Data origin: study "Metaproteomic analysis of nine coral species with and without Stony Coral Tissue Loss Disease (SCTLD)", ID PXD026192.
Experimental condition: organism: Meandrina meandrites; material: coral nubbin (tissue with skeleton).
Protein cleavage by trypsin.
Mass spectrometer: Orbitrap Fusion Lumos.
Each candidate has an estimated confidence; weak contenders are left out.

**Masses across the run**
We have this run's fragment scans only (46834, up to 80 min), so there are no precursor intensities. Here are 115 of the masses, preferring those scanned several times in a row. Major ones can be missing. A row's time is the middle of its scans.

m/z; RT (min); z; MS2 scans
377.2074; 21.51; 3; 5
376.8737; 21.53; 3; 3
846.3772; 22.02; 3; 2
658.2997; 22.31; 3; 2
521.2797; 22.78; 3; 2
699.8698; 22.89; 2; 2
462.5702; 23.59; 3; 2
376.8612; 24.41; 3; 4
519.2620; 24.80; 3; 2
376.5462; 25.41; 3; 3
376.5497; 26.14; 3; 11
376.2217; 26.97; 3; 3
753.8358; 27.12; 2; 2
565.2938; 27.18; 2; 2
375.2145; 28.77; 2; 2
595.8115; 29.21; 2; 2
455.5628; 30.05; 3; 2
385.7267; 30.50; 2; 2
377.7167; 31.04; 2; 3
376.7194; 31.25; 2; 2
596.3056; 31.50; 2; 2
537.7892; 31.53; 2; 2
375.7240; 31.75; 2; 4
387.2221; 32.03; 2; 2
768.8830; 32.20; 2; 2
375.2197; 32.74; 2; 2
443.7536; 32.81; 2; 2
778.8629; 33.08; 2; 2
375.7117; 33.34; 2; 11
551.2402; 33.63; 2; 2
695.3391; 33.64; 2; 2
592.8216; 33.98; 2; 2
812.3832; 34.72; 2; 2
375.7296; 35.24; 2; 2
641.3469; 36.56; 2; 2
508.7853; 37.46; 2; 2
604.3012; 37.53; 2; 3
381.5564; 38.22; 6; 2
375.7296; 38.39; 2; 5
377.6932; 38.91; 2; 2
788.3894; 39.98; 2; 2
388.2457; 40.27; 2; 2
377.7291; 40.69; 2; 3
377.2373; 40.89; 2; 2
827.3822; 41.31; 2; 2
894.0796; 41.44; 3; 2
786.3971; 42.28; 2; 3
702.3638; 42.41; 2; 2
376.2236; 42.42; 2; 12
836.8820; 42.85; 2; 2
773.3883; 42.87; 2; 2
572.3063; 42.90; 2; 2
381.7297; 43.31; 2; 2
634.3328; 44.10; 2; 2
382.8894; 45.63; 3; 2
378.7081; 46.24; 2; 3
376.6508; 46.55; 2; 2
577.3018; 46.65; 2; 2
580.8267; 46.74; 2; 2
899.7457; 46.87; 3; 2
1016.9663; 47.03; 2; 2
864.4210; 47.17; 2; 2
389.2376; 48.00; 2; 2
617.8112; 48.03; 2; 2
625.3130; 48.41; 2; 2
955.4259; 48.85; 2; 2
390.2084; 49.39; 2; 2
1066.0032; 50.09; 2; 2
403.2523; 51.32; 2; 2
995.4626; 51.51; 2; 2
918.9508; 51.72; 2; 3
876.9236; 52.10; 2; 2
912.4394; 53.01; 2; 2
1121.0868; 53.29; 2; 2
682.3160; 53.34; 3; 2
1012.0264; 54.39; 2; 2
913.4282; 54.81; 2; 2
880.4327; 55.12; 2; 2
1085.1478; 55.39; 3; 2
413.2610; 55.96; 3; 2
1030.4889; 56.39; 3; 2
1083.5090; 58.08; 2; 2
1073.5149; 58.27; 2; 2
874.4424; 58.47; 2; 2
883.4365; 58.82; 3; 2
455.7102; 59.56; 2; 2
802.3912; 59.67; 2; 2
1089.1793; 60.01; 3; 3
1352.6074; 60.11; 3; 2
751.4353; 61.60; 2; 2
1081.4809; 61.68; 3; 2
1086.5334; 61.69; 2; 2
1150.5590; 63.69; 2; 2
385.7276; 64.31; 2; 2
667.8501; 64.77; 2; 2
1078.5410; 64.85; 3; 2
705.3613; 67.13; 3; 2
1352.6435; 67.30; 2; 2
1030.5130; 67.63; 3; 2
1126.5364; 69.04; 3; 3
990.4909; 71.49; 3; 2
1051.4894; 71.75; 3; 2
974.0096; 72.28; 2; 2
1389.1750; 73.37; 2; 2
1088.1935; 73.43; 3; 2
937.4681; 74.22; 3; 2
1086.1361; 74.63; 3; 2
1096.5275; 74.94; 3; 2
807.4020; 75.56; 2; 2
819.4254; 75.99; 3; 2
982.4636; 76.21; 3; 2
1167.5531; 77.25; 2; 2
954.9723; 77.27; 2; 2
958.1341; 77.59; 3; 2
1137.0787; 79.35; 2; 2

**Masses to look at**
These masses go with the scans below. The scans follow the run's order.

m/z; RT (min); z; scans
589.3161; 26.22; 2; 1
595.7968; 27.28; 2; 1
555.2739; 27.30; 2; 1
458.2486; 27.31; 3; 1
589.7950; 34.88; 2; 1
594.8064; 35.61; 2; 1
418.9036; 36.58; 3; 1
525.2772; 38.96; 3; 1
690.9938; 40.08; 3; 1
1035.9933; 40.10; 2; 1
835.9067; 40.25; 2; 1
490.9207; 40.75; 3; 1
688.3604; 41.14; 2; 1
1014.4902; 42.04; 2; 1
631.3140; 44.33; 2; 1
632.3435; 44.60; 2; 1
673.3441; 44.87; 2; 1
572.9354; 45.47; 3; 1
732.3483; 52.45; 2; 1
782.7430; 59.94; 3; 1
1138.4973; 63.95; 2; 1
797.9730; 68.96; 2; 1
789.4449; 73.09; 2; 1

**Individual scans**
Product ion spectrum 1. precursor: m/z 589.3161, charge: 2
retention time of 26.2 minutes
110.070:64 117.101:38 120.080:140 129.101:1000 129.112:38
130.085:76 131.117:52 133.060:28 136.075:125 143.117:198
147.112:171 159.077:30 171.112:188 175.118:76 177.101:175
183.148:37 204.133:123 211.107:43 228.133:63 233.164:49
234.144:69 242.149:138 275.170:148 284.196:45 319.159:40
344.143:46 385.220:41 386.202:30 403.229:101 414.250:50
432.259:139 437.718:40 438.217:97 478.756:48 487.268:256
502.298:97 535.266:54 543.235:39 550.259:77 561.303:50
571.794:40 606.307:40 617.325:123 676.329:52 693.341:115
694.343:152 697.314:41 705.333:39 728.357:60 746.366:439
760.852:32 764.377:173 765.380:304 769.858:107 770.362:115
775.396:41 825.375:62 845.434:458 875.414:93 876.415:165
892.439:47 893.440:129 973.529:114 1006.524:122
Annotated peaks:
m/z 147.112: y1
m/z 204.133: y2
m/z 275.170: y3
m/z 403.229: y4
m/z 502.298: y5
m/z 617.325: y6
m/z 746.366: y7
m/z 845.434: y8
m/z 973.529: y9
m/z 487.268: y9^2+
m/z 432.259: b4
m/z 561.303: b5
m/z 676.329: b6
m/z 775.396: b7
m/z 129.101: y1-H2O
m/z 130.085: y1-NH3
m/z 385.220: y4-H2O
m/z 386.202: y4-NH3
m/z 728.357: y7-H2O
m/z 478.756: y9-NH3^2+
m/z 414.250: b4-H2O
m/z 177.101: a2
m/z 344.143: int VED
m/z 120.080: Imm-F
Best match: GFKVEDVQAGK (very high, 99%)

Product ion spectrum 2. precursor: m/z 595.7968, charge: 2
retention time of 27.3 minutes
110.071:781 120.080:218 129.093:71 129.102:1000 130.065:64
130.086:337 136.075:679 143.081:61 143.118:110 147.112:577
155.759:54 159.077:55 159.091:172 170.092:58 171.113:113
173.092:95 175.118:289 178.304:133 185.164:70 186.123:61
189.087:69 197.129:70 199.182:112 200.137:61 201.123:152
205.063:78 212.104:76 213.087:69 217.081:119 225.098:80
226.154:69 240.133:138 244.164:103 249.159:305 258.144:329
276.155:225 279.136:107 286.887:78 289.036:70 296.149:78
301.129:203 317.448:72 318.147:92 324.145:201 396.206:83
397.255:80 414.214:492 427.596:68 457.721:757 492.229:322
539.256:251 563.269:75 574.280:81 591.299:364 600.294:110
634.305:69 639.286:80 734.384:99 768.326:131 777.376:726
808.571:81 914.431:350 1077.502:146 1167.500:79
Annotated peaks:
m/z 147.112: y1
m/z 276.155: y2
m/z 492.229: y4
m/z 591.299: y5
m/z 296.149: y5^2+
m/z 777.376: y6
m/z 914.431: y7
m/z 457.721: y7^2+
m/z 1077.502: y8
m/z 539.256: y8^2+
m/z 414.214: b3
m/z 600.294: b4
m/z 129.102: y1-H2O
m/z 130.086: y1-NH3
m/z 258.144: y2-H2O
m/z 574.280: y5-NH3
m/z 396.206: b3-H2O
m/z 249.159: a2
m/z 189.087: int SE-CO
m/z 217.081: int SE
m/z 301.129: int YH
m/z 324.145: int HW
m/z 110.071: Imm-H
m/z 136.075: Imm-Y
m/z 159.091: Imm-W
Best match: IYHWVSEEK (very high, 99%)

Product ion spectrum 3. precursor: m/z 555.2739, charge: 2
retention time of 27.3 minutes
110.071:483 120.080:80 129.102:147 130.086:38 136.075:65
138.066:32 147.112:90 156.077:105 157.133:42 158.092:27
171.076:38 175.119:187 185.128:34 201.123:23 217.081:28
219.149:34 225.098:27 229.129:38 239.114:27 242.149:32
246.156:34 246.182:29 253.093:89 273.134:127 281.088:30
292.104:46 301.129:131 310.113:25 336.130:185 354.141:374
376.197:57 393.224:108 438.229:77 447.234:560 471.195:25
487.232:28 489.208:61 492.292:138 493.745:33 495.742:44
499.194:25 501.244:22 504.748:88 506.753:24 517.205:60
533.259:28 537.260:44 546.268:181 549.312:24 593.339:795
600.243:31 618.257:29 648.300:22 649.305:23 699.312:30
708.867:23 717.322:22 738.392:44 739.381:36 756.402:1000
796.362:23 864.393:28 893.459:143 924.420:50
Annotated peaks:
m/z 175.119: y1
m/z 246.156: y2
m/z 393.224: y3
m/z 492.292: y4
m/z 593.339: y5
m/z 756.402: y6
m/z 893.459: y7
m/z 447.234: y7^2+
m/z 504.748: y8^2+
m/z 217.081: b2
m/z 354.141: b3
m/z 517.205: b4
m/z 618.257: b5
m/z 717.322: b6
m/z 864.393: b7
m/z 158.092: y1-NH3
m/z 229.129: y2-NH3
m/z 376.197: y3-NH3
m/z 738.392: y6-H2O
m/z 739.381: y6-NH3
m/z 438.229: y7-H2O^2+
m/z 495.742: y8-H2O^2+
m/z 336.130: b3-H2O
m/z 499.194: b4-H2O
m/z 600.243: b5-H2O
m/z 699.312: b6-H2O
m/z 489.208: a4
m/z 546.268: prec-H2O^2+
m/z 201.123: int TV
m/z 225.098: int DH-CO
m/z 253.093: int DH
m/z 273.134: int HY-CO
m/z 301.129: int HY
m/z 501.244: int HYTV
m/z 110.071: Imm-H
m/z 120.080: Imm-F
m/z 136.075: Imm-Y
Best match: TDHYTVFAR (very high, 99%)

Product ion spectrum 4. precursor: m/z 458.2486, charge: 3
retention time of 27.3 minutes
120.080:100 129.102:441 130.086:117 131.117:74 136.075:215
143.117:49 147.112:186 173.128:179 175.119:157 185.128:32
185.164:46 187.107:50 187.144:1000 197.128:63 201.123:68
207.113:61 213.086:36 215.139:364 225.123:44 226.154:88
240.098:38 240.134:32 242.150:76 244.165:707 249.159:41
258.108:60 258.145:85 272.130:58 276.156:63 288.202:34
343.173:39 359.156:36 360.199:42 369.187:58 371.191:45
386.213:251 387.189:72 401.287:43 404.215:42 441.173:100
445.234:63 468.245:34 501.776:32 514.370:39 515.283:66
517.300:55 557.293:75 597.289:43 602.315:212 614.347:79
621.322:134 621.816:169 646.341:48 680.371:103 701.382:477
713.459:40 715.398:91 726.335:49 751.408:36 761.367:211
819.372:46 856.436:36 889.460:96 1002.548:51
Annotated peaks:
m/z 147.112: y1
m/z 404.215: y3
m/z 517.300: y4
m/z 646.341: y5
m/z 761.367: y6
m/z 889.460: y7
m/z 445.234: y7^2+
m/z 1002.548: y8
m/z 501.776: y8^2+
m/z 242.150: b2
m/z 371.191: b3
m/z 856.436: b7
m/z 129.102: y1-H2O
m/z 130.086: y1-NH3
m/z 258.145: y2-NH3
m/z 387.189: y3-NH3
m/z 557.293: y9-H2O^2+
m/z 621.322: y10-H2O^2+
m/z 621.816: y10-NH3^2+
m/z 225.123: b2-NH3
Best match: IQELKDEIEQK (high, 95%)

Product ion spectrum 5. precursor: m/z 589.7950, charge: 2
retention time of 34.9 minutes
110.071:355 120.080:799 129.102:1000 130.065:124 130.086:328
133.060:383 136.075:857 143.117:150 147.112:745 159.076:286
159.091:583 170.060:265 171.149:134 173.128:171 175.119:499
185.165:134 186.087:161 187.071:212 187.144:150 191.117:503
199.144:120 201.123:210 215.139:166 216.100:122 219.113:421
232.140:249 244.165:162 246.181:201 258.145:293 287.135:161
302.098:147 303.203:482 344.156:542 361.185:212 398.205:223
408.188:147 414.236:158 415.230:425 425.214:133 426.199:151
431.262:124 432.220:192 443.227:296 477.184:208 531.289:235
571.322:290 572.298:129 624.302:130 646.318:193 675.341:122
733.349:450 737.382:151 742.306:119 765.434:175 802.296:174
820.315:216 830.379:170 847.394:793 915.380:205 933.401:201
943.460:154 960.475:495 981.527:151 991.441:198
Annotated peaks:
m/z 175.119: y1
m/z 232.140: y2
m/z 361.185: y3
m/z 432.220: y4
m/z 531.289: y5
m/z 646.318: y6
m/z 733.349: y7
m/z 847.394: y8
m/z 960.475: y9
m/z 219.113: b2
m/z 344.156: y3-NH3
m/z 943.460: y9-NH3
m/z 191.117: a2
m/z 120.080: Imm-F
Best match: AFLNSDVAEGR (very high, 99%)

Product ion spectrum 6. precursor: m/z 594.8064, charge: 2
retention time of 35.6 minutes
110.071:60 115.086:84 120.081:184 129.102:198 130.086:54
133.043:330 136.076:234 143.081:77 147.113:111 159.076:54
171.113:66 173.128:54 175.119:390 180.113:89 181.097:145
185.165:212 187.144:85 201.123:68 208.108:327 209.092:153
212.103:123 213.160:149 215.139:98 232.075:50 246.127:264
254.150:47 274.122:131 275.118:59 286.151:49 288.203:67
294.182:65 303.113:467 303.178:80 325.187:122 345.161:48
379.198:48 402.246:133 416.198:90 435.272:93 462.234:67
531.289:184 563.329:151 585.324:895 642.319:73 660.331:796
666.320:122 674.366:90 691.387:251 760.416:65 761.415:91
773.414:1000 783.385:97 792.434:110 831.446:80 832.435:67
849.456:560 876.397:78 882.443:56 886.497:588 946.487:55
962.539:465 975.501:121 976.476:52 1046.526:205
Annotated peaks: none
Best match: unknown

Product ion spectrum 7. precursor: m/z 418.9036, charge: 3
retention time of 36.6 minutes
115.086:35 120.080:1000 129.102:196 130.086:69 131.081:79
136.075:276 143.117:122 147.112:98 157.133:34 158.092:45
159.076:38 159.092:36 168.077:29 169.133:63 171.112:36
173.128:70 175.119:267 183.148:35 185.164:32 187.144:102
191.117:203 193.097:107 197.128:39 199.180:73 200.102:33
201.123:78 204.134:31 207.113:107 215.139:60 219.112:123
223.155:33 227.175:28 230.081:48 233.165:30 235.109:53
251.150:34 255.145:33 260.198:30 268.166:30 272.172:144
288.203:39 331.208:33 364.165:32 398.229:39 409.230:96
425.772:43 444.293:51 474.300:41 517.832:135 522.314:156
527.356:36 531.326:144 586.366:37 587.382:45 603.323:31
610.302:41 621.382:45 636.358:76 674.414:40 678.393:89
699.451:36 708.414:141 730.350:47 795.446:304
Annotated peaks:
m/z 175.119: y1
m/z 272.172: y2
m/z 409.230: y3
m/z 522.314: y4
m/z 621.382: y5
m/z 708.414: y6
m/z 795.446: y7
m/z 398.229: y7^2+
m/z 219.112: b2
m/z 158.092: y1-NH3
m/z 255.145: y2-NH3
m/z 191.117: a2
m/z 143.117: int GI-CO
m/z 171.112: int GI
m/z 173.128: int IS-CO
m/z 200.102: int AAG
m/z 201.123: int IS
m/z 223.155: int IH-CO
m/z 251.150: int IH
m/z 120.080: Imm-F
Best match: FAAGISSVIHPR (very high, 99%)

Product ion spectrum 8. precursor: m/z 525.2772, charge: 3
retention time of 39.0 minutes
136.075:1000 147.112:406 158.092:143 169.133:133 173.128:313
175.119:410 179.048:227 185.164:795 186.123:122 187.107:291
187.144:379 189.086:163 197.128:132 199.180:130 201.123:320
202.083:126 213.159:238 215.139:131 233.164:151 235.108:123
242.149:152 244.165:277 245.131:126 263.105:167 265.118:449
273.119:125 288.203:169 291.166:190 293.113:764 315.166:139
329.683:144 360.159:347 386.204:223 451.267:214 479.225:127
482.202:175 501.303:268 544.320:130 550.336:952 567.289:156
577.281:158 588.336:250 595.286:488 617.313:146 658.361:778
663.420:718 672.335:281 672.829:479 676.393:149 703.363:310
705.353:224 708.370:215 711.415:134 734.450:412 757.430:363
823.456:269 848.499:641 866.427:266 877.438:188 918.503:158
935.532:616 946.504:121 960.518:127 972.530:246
Annotated peaks:
m/z 147.112: y1
m/z 676.393: y6
m/z 823.456: y7
m/z 960.518: y8
m/z 617.313: y11^2+
m/z 213.159: b2
m/z 672.335: y12-H2O^2+
m/z 672.829: y12-NH3^2+
m/z 705.353: b13-H2O^2+
m/z 185.164: a2
Best match: VIQDSAHFLLTSDK (high, 90%)

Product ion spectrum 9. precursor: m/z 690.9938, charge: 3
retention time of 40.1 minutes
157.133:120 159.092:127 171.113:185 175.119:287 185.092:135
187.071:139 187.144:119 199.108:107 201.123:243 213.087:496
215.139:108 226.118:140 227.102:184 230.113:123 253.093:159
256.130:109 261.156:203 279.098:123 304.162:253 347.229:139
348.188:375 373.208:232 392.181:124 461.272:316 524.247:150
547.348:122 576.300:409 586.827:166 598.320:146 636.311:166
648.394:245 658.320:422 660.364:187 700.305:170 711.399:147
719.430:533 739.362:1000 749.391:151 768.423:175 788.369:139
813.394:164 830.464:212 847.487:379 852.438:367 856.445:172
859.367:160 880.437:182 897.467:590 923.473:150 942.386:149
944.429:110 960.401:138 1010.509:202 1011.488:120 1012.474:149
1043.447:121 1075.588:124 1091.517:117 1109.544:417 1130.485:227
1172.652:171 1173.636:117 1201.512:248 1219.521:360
Annotated peaks:
m/z 261.156: y2
m/z 348.188: y3
m/z 461.272: y4
m/z 576.300: y5
m/z 739.362: y6
m/z 852.438: y7
m/z 923.473: y8
m/z 1010.509: y9
m/z 171.113: b2
m/z 859.367: b8
m/z 960.401: b9
m/z 1219.521: b12
m/z 942.386: b9-H2O
m/z 1043.447: b10-H2O
m/z 1130.485: b11-H2O
m/z 1201.512: b12-H2O
m/z 373.208: int TSAI
m/z 392.181: int IYD
Best match: GLYGEHSDTTSAIYDISNK (very high, 99%)

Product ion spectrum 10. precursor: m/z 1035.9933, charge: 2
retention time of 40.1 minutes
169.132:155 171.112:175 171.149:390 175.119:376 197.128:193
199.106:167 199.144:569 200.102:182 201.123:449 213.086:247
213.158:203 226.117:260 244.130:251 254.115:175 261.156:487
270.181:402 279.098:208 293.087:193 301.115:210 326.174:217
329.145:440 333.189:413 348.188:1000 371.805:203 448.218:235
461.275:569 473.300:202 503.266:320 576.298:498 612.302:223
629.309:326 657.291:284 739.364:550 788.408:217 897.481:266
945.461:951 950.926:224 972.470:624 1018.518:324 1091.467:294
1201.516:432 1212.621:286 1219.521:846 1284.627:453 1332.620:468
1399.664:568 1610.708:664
Same neutral mass as scan 9, at another charge and at about the same time. Recurring here: that scan's b2, b12, y2, y3, y4, y5 and y6.
Annotated peaks:
m/z 261.156: y2
m/z 348.188: y3
m/z 461.275: y4
m/z 576.298: y5
m/z 739.364: y6
m/z 1212.621: y11
m/z 950.926: y17^2+
m/z 171.112: b2
m/z 657.291: b6
m/z 1219.521: b12
m/z 1332.620: b13
m/z 1610.708: b15
m/z 244.130: y2-NH3
m/z 1201.516: b12-H2O
m/z 629.309: a6
Best match: GLYGEHSDTTSAIYDISNK (high, 90%)

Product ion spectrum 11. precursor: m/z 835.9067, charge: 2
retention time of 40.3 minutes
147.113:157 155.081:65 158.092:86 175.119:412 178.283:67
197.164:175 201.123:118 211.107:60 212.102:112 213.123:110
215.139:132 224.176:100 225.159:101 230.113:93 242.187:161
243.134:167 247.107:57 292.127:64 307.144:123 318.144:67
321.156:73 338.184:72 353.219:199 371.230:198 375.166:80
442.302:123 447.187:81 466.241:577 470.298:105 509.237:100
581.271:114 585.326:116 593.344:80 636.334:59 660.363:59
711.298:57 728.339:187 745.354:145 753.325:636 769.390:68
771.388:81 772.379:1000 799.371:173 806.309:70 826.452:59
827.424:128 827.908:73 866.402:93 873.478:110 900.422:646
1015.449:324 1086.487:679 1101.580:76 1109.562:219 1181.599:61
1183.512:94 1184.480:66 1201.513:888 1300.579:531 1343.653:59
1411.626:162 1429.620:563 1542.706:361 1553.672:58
Annotated peaks:
m/z 175.119: y1
m/z 338.184: y2
m/z 466.241: y3
m/z 581.271: y4
m/z 728.339: y5
m/z 799.371: y6
m/z 900.422: y7
m/z 1015.449: y8
m/z 1086.487: y9
m/z 1201.513: y10
m/z 1300.579: y11
m/z 1429.620: y12
m/z 1542.706: y13
m/z 242.187: b2
m/z 371.230: b3
m/z 470.298: b4
m/z 585.326: b5
m/z 771.388: b7
m/z 158.092: y1-NH3
m/z 321.156: y2-NH3
m/z 1183.512: y10-H2O
m/z 1184.480: y10-NH3
m/z 1411.626: y12-H2O
m/z 224.176: b2-H2O
m/z 225.159: b2-NH3
m/z 353.219: b3-H2O
m/z 442.302: a4
m/z 215.139: int LE-CO
m/z 243.134: int LE
m/z 292.127: int QY
Best match: KLEVDAN[+0.9840]TAFDQYR (very high, 99%)

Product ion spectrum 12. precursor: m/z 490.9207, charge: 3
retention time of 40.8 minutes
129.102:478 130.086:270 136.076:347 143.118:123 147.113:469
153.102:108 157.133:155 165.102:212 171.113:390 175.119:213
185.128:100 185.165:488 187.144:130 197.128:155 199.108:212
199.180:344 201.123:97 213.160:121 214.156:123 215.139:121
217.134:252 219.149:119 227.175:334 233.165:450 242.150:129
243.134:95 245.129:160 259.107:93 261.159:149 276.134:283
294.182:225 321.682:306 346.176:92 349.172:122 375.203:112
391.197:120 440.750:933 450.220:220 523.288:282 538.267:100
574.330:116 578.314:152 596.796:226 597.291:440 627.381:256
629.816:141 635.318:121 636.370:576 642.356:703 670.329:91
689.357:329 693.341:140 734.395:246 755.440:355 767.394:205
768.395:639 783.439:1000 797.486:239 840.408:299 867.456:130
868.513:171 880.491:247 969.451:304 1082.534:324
Annotated peaks:
m/z 147.113: y1
m/z 349.172: y3
m/z 450.220: y4
m/z 578.314: y5
m/z 693.341: y6
m/z 840.408: y7
m/z 969.451: y8
m/z 1082.534: y9
m/z 261.159: b2
m/z 129.102: y1-H2O
m/z 130.086: y1-NH3
m/z 597.291: y10-NH3^2+
m/z 670.329: y11-H2O^2+
m/z 596.796: b10-NH3^2+
m/z 233.165: a2
m/z 391.197: int FDK
Best match: IFQLEFDKTSDK (very high, 99%)

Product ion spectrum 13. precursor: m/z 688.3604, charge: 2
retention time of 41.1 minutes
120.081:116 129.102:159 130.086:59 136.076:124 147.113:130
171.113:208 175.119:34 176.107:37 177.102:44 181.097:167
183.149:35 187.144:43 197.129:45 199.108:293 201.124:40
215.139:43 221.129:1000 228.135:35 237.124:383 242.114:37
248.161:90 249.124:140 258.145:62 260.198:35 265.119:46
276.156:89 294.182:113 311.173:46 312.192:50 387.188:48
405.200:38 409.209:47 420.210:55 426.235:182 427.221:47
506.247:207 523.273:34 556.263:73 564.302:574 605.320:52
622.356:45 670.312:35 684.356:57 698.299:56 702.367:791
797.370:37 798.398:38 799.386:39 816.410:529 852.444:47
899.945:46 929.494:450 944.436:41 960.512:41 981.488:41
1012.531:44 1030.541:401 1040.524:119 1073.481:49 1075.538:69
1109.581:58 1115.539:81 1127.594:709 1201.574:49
Annotated peaks:
m/z 147.113: y1
m/z 276.156: y2
m/z 405.200: y3
m/z 506.247: y4
m/z 605.320: y5
m/z 702.367: y6
m/z 816.410: y7
m/z 929.494: y8
m/z 1030.541: y9
m/z 1127.594: y10
m/z 564.302: y10^2+
m/z 249.124: b2
m/z 129.102: y1-H2O
m/z 130.086: y1-NH3
m/z 258.145: y2-H2O
m/z 387.188: y3-H2O
m/z 684.356: y6-H2O
m/z 798.398: y7-H2O
m/z 799.386: y7-NH3
m/z 1012.531: y9-H2O
m/z 1109.581: y10-H2O
m/z 221.129: a2
m/z 171.113: int PT-CO
m/z 181.097: int PT-H2O
m/z 187.144: int TL-CO
m/z 197.129: int PV
m/z 199.108: int PT
m/z 201.124: int VT
m/z 215.139: int TL
m/z 228.135: int LN
m/z 294.182: int PTL-H2O
m/z 311.173: int NPV
m/z 312.192: int PTL
m/z 426.235: int PTLN
m/z 427.221: int PVTE
m/z 556.263: int PVTEE
m/z 622.356: int PTLNPV
m/z 120.081: Imm-F
Best match: TFPTLNPVTEEK (very high, 99%)

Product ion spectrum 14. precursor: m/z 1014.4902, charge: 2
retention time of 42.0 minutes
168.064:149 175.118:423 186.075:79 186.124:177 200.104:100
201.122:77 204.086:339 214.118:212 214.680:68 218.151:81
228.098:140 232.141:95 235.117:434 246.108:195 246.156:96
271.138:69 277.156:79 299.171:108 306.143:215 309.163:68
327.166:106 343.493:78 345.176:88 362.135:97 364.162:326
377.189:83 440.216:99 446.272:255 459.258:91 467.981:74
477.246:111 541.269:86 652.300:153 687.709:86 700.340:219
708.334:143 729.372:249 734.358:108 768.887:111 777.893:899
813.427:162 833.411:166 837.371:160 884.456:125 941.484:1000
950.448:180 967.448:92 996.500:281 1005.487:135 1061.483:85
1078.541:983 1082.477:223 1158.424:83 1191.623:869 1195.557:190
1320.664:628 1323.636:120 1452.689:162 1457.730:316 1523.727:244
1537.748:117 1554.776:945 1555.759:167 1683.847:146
Annotated peaks:
m/z 175.118: y1
m/z 652.300: y5
m/z 967.448: y8
m/z 1082.477: y9
m/z 1195.557: y10
m/z 1323.636: y11
m/z 1452.689: y12
m/z 1523.727: y13
m/z 306.143: b3
m/z 833.411: b8
m/z 1005.487: prec-H2O^2+
Best match: SFAAQAEKIN[+0.9840]SIDEYANR (high, 95%)

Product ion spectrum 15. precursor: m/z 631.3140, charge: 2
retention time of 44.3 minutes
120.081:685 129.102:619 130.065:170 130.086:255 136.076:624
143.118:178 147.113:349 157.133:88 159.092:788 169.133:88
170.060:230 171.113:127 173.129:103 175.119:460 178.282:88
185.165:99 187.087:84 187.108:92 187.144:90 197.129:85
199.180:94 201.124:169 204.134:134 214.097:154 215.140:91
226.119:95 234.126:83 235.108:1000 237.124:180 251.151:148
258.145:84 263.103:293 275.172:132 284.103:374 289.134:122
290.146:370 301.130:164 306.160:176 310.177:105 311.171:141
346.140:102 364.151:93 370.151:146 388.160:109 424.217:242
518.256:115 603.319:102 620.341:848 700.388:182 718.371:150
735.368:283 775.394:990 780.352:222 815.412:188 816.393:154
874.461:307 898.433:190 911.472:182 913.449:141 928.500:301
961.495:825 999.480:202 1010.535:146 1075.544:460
Annotated peaks:
m/z 175.119: y1
m/z 290.146: y2
m/z 518.256: y4
m/z 718.371: y6
m/z 775.394: y7
m/z 874.461: y8
m/z 961.495: y9
m/z 1075.544: y10
m/z 301.130: b2
m/z 388.160: b3
m/z 284.103: b2-NH3
m/z 370.151: b3-H2O
m/z 258.145: int GSL
m/z 159.092: Imm-W
Best match: WNSVGSLIDDR (very high, 99%)

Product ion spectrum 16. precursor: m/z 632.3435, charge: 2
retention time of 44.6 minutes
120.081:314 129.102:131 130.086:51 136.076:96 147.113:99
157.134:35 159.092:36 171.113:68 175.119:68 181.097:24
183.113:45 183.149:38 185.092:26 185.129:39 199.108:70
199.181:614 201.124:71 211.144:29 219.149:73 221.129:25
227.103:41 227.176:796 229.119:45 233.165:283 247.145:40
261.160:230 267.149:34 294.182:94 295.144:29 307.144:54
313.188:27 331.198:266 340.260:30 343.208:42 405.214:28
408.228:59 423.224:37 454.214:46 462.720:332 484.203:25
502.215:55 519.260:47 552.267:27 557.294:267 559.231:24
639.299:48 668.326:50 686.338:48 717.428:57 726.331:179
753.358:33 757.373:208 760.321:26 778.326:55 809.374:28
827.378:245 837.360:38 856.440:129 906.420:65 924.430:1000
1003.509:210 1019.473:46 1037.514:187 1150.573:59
Annotated peaks: none
Best match: none found

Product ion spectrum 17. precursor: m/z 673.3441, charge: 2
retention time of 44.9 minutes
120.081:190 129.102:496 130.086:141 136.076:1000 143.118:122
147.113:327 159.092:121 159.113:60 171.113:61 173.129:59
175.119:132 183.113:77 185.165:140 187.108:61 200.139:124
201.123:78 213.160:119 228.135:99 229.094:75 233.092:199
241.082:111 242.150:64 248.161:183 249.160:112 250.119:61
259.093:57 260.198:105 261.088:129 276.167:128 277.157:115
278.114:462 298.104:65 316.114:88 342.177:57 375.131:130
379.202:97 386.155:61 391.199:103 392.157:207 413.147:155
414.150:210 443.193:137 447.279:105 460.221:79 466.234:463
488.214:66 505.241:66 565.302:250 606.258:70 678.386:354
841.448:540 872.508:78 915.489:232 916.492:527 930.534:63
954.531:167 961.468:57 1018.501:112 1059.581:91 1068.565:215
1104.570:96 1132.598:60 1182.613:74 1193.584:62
Annotated peaks:
m/z 147.113: y1
m/z 248.161: y2
m/z 379.202: y3
m/z 466.234: y4
m/z 565.302: y5
m/z 678.386: y6
m/z 841.448: y7
m/z 954.531: y8
m/z 1182.613: y10
m/z 278.114: b2
m/z 392.157: b3
m/z 505.241: b4
m/z 129.102: y1-H2O
m/z 130.086: y1-NH3
m/z 261.088: b2-NH3
m/z 375.131: b3-NH3
m/z 488.214: b4-NH3
m/z 250.119: a2
m/z 159.113: int VS-CO
m/z 185.165: int LV-CO
m/z 187.108: int VS
m/z 200.139: int NL-CO
m/z 213.160: int LV
m/z 228.135: int NL
m/z 229.094: int NN
m/z 249.160: int LY-CO
m/z 277.157: int LY
m/z 342.177: int NNL
m/z 391.199: int NLY
m/z 136.076: Imm-Y
Best match: YNNLYLVSMTK (very high, 99%)

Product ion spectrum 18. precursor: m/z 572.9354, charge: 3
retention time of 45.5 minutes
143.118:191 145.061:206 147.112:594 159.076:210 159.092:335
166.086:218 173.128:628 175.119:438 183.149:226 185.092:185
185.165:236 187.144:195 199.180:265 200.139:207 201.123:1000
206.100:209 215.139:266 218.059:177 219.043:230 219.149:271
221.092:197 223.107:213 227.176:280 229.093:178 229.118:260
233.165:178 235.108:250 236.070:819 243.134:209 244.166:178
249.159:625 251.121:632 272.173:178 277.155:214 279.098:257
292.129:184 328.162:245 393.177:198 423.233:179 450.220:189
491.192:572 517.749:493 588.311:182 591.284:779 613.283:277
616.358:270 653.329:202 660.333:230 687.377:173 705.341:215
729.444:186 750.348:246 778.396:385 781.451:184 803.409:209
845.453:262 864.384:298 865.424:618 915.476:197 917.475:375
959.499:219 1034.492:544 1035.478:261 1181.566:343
Annotated peaks:
m/z 147.112: y1
m/z 450.220: y4
m/z 613.283: y5
m/z 750.348: y6
m/z 864.384: y7
m/z 1034.492: y9
m/z 517.749: y9^2+
m/z 1181.566: y10
m/z 591.284: y10^2+
m/z 705.341: y12^2+
m/z 145.061: b2
Best match: GSYDLFGLNHYSTDK (very high, 99%)

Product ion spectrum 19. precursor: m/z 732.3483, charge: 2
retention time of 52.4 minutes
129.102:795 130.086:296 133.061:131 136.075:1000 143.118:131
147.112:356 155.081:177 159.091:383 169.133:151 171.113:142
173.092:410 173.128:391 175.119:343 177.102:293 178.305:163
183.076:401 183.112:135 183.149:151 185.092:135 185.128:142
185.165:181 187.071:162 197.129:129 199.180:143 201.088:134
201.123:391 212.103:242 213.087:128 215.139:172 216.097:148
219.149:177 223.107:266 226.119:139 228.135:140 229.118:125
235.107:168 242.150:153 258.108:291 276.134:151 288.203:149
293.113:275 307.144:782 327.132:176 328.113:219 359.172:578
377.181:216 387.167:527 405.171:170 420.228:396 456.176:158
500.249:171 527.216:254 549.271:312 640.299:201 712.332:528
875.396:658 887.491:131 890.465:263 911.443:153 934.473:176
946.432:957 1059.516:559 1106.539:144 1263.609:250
Annotated peaks:
m/z 147.112: y1
m/z 307.144: y2
m/z 420.228: y3
m/z 549.271: y4
m/z 712.332: y5
m/z 875.396: y6
m/z 946.432: y7
m/z 1059.516: y8
m/z 1263.609: y10
m/z 201.088: b2
m/z 258.108: b3
m/z 129.102: y1-H2O
m/z 130.086: y1-NH3
m/z 183.076: b2-H2O
m/z 387.167: b4-H2O
m/z 500.249: b5-H2O
m/z 173.092: a2
m/z 185.128: int LA
m/z 235.107: int AY
m/z 276.134: int AGF
m/z 293.113: int YE
m/z 327.132: int YY
m/z 456.176: int YYE
m/z 527.216: int AYYE
m/z 136.075: Imm-Y
Best match: EAGFLAYYEIC[+57.0215]K (very high, 99%)

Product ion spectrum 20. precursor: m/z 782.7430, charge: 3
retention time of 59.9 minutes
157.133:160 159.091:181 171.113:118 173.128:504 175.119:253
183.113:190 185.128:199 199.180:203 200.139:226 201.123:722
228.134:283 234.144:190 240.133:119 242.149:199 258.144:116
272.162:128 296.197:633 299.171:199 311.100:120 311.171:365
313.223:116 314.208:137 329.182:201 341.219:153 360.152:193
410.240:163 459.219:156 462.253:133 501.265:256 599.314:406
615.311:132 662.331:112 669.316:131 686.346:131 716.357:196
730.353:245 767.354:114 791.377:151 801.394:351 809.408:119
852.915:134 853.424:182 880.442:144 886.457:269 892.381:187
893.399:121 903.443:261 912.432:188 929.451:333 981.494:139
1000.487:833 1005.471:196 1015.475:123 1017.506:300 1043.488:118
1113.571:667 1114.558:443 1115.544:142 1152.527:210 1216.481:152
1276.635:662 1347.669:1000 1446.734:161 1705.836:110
Annotated peaks:
m/z 1347.669: y12
m/z 1446.734: y13
m/z 809.408: y15^2+
m/z 852.915: y16^2+
m/z 903.443: y17^2+
m/z 981.494: y19^2+
m/z 201.123: b2
m/z 314.208: b3
m/z 1000.487: b20^2+
m/z 183.113: b2-H2O
m/z 296.197: b3-H2O
m/z 173.128: a2
m/z 228.134: int AGV
m/z 240.133: int GVT-H2O
m/z 242.149: int IAG
m/z 258.144: int GVT
m/z 272.162: int SIA
m/z 329.182: int SIAG
m/z 341.219: int IAGV
m/z 360.152: int TSGN
Best match: ISIAGVTSGNVGYLAQAMHEVTK (high, 90%)

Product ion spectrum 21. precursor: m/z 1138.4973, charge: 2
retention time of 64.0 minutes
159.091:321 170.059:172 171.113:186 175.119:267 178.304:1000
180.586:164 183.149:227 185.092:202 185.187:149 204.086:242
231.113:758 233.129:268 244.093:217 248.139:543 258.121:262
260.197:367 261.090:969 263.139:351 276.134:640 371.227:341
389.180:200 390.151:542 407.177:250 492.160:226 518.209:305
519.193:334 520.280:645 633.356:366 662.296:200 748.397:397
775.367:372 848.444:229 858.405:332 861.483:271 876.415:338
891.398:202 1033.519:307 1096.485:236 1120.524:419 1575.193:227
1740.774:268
Annotated peaks:
m/z 260.197: y2
m/z 520.280: y4
m/z 633.356: y5
m/z 748.397: y6
m/z 861.483: y7
m/z 1033.519: y9
m/z 1740.774: y15
m/z 276.134: b2
m/z 407.177: b3
m/z 371.227: y3-H2O
m/z 258.121: b2-H2O
m/z 390.151: b3-NH3
m/z 518.209: b4-H2O
m/z 519.193: b4-NH3
m/z 248.139: a2
m/z 261.090: int ME
Best match: QFMEFDEDNSGDIDIMELK (very high, 99%)

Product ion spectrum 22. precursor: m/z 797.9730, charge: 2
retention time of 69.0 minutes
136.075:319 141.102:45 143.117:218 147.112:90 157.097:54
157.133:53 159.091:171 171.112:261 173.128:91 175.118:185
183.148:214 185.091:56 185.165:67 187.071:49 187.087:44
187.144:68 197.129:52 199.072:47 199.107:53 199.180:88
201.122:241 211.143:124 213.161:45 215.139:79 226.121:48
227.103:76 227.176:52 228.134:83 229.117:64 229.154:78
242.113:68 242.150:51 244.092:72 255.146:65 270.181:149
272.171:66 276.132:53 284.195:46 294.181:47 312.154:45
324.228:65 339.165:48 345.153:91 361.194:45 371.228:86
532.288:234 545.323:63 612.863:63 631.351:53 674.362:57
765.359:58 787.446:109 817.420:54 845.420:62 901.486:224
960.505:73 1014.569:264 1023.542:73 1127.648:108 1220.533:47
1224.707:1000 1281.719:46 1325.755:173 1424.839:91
Annotated peaks:
m/z 175.118: y1
m/z 361.194: y2
m/z 545.323: y4
m/z 674.362: y5
m/z 787.446: y6
m/z 901.486: y7
m/z 1014.569: y8
m/z 1127.648: y9
m/z 1224.707: y10
m/z 612.863: y10^2+
m/z 1325.755: y11
m/z 1424.839: y12
m/z 171.112: b2
m/z 270.181: b3
m/z 371.228: b4
m/z 143.117: a2
m/z 173.128: int VT-CO
m/z 183.148: int PI-CO
m/z 199.107: int TP
m/z 199.180: int II-CO
m/z 201.122: int VT
m/z 211.143: int PI
m/z 227.176: int II
m/z 228.134: int IN
m/z 324.228: int PII
m/z 159.091: Imm-W
Best match: AVVTPIINLEALWR (very high, 99%)

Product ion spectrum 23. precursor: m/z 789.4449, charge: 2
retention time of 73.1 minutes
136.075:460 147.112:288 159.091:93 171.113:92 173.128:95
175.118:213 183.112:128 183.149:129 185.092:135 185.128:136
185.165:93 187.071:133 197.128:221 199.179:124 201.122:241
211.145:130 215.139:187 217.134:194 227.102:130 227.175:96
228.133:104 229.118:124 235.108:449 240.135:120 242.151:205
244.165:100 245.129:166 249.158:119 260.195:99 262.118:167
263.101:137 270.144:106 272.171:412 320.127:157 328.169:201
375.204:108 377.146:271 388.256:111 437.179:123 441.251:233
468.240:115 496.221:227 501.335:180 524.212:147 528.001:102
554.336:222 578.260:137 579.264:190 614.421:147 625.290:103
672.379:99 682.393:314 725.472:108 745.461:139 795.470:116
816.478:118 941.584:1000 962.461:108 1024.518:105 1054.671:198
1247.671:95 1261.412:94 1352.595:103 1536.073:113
Annotated peaks:
m/z 147.112: y1
m/z 260.195: y2
m/z 388.256: y3
m/z 501.335: y4
m/z 614.421: y5
m/z 745.461: y6
m/z 941.584: y8
m/z 1054.671: y9
m/z 263.101: b2
m/z 320.127: b3
m/z 377.146: b4
m/z 524.212: b5
m/z 235.108: a2
m/z 262.118: int FGG
m/z 328.169: int PVM
m/z 375.204: int GGFL
m/z 441.251: int LPVM
m/z 554.336: int PVMLL
m/z 682.393: int PVMLLQ
Best match: DFGGFLPVMLLQIK (very high, 99%)

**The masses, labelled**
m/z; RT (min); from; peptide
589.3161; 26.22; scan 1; GFKVEDVQAGK
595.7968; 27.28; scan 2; IYHWVSEEK
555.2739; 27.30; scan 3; TDHYTVFAR
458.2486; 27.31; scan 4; IQELKDEIEQK
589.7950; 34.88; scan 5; AFLNSDVAEGR
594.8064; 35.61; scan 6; no label
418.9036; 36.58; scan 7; FAAGISSVIHPR
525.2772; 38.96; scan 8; VIQDSAHFLLTSDK
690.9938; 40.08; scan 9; GLYGEHSDTTSAIYDISNK
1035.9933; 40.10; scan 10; GLYGEHSDTTSAIYDISNK
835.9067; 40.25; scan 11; KLEVDAN[+0.9840]TAFDQYR
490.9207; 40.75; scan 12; IFQLEFDKTSDK
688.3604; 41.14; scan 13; TFPTLNPVTEEK
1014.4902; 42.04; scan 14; SFAAQAEKIN[+0.9840]SIDEYANR
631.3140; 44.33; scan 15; WNSVGSLIDDR
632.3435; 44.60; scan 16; no label
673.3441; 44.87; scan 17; YNNLYLVSMTK
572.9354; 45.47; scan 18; GSYDLFGLNHYSTDK
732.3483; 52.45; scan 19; EAGFLAYYEIC[+57.0215]K
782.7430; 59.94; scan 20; ISIAGVTSGNVGYLAQAMHEVTK
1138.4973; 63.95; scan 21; QFMEFDEDNSGDIDIMELK
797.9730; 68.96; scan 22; AVVTPIINLEALWR
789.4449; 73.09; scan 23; DFGGFLPVMLLQIK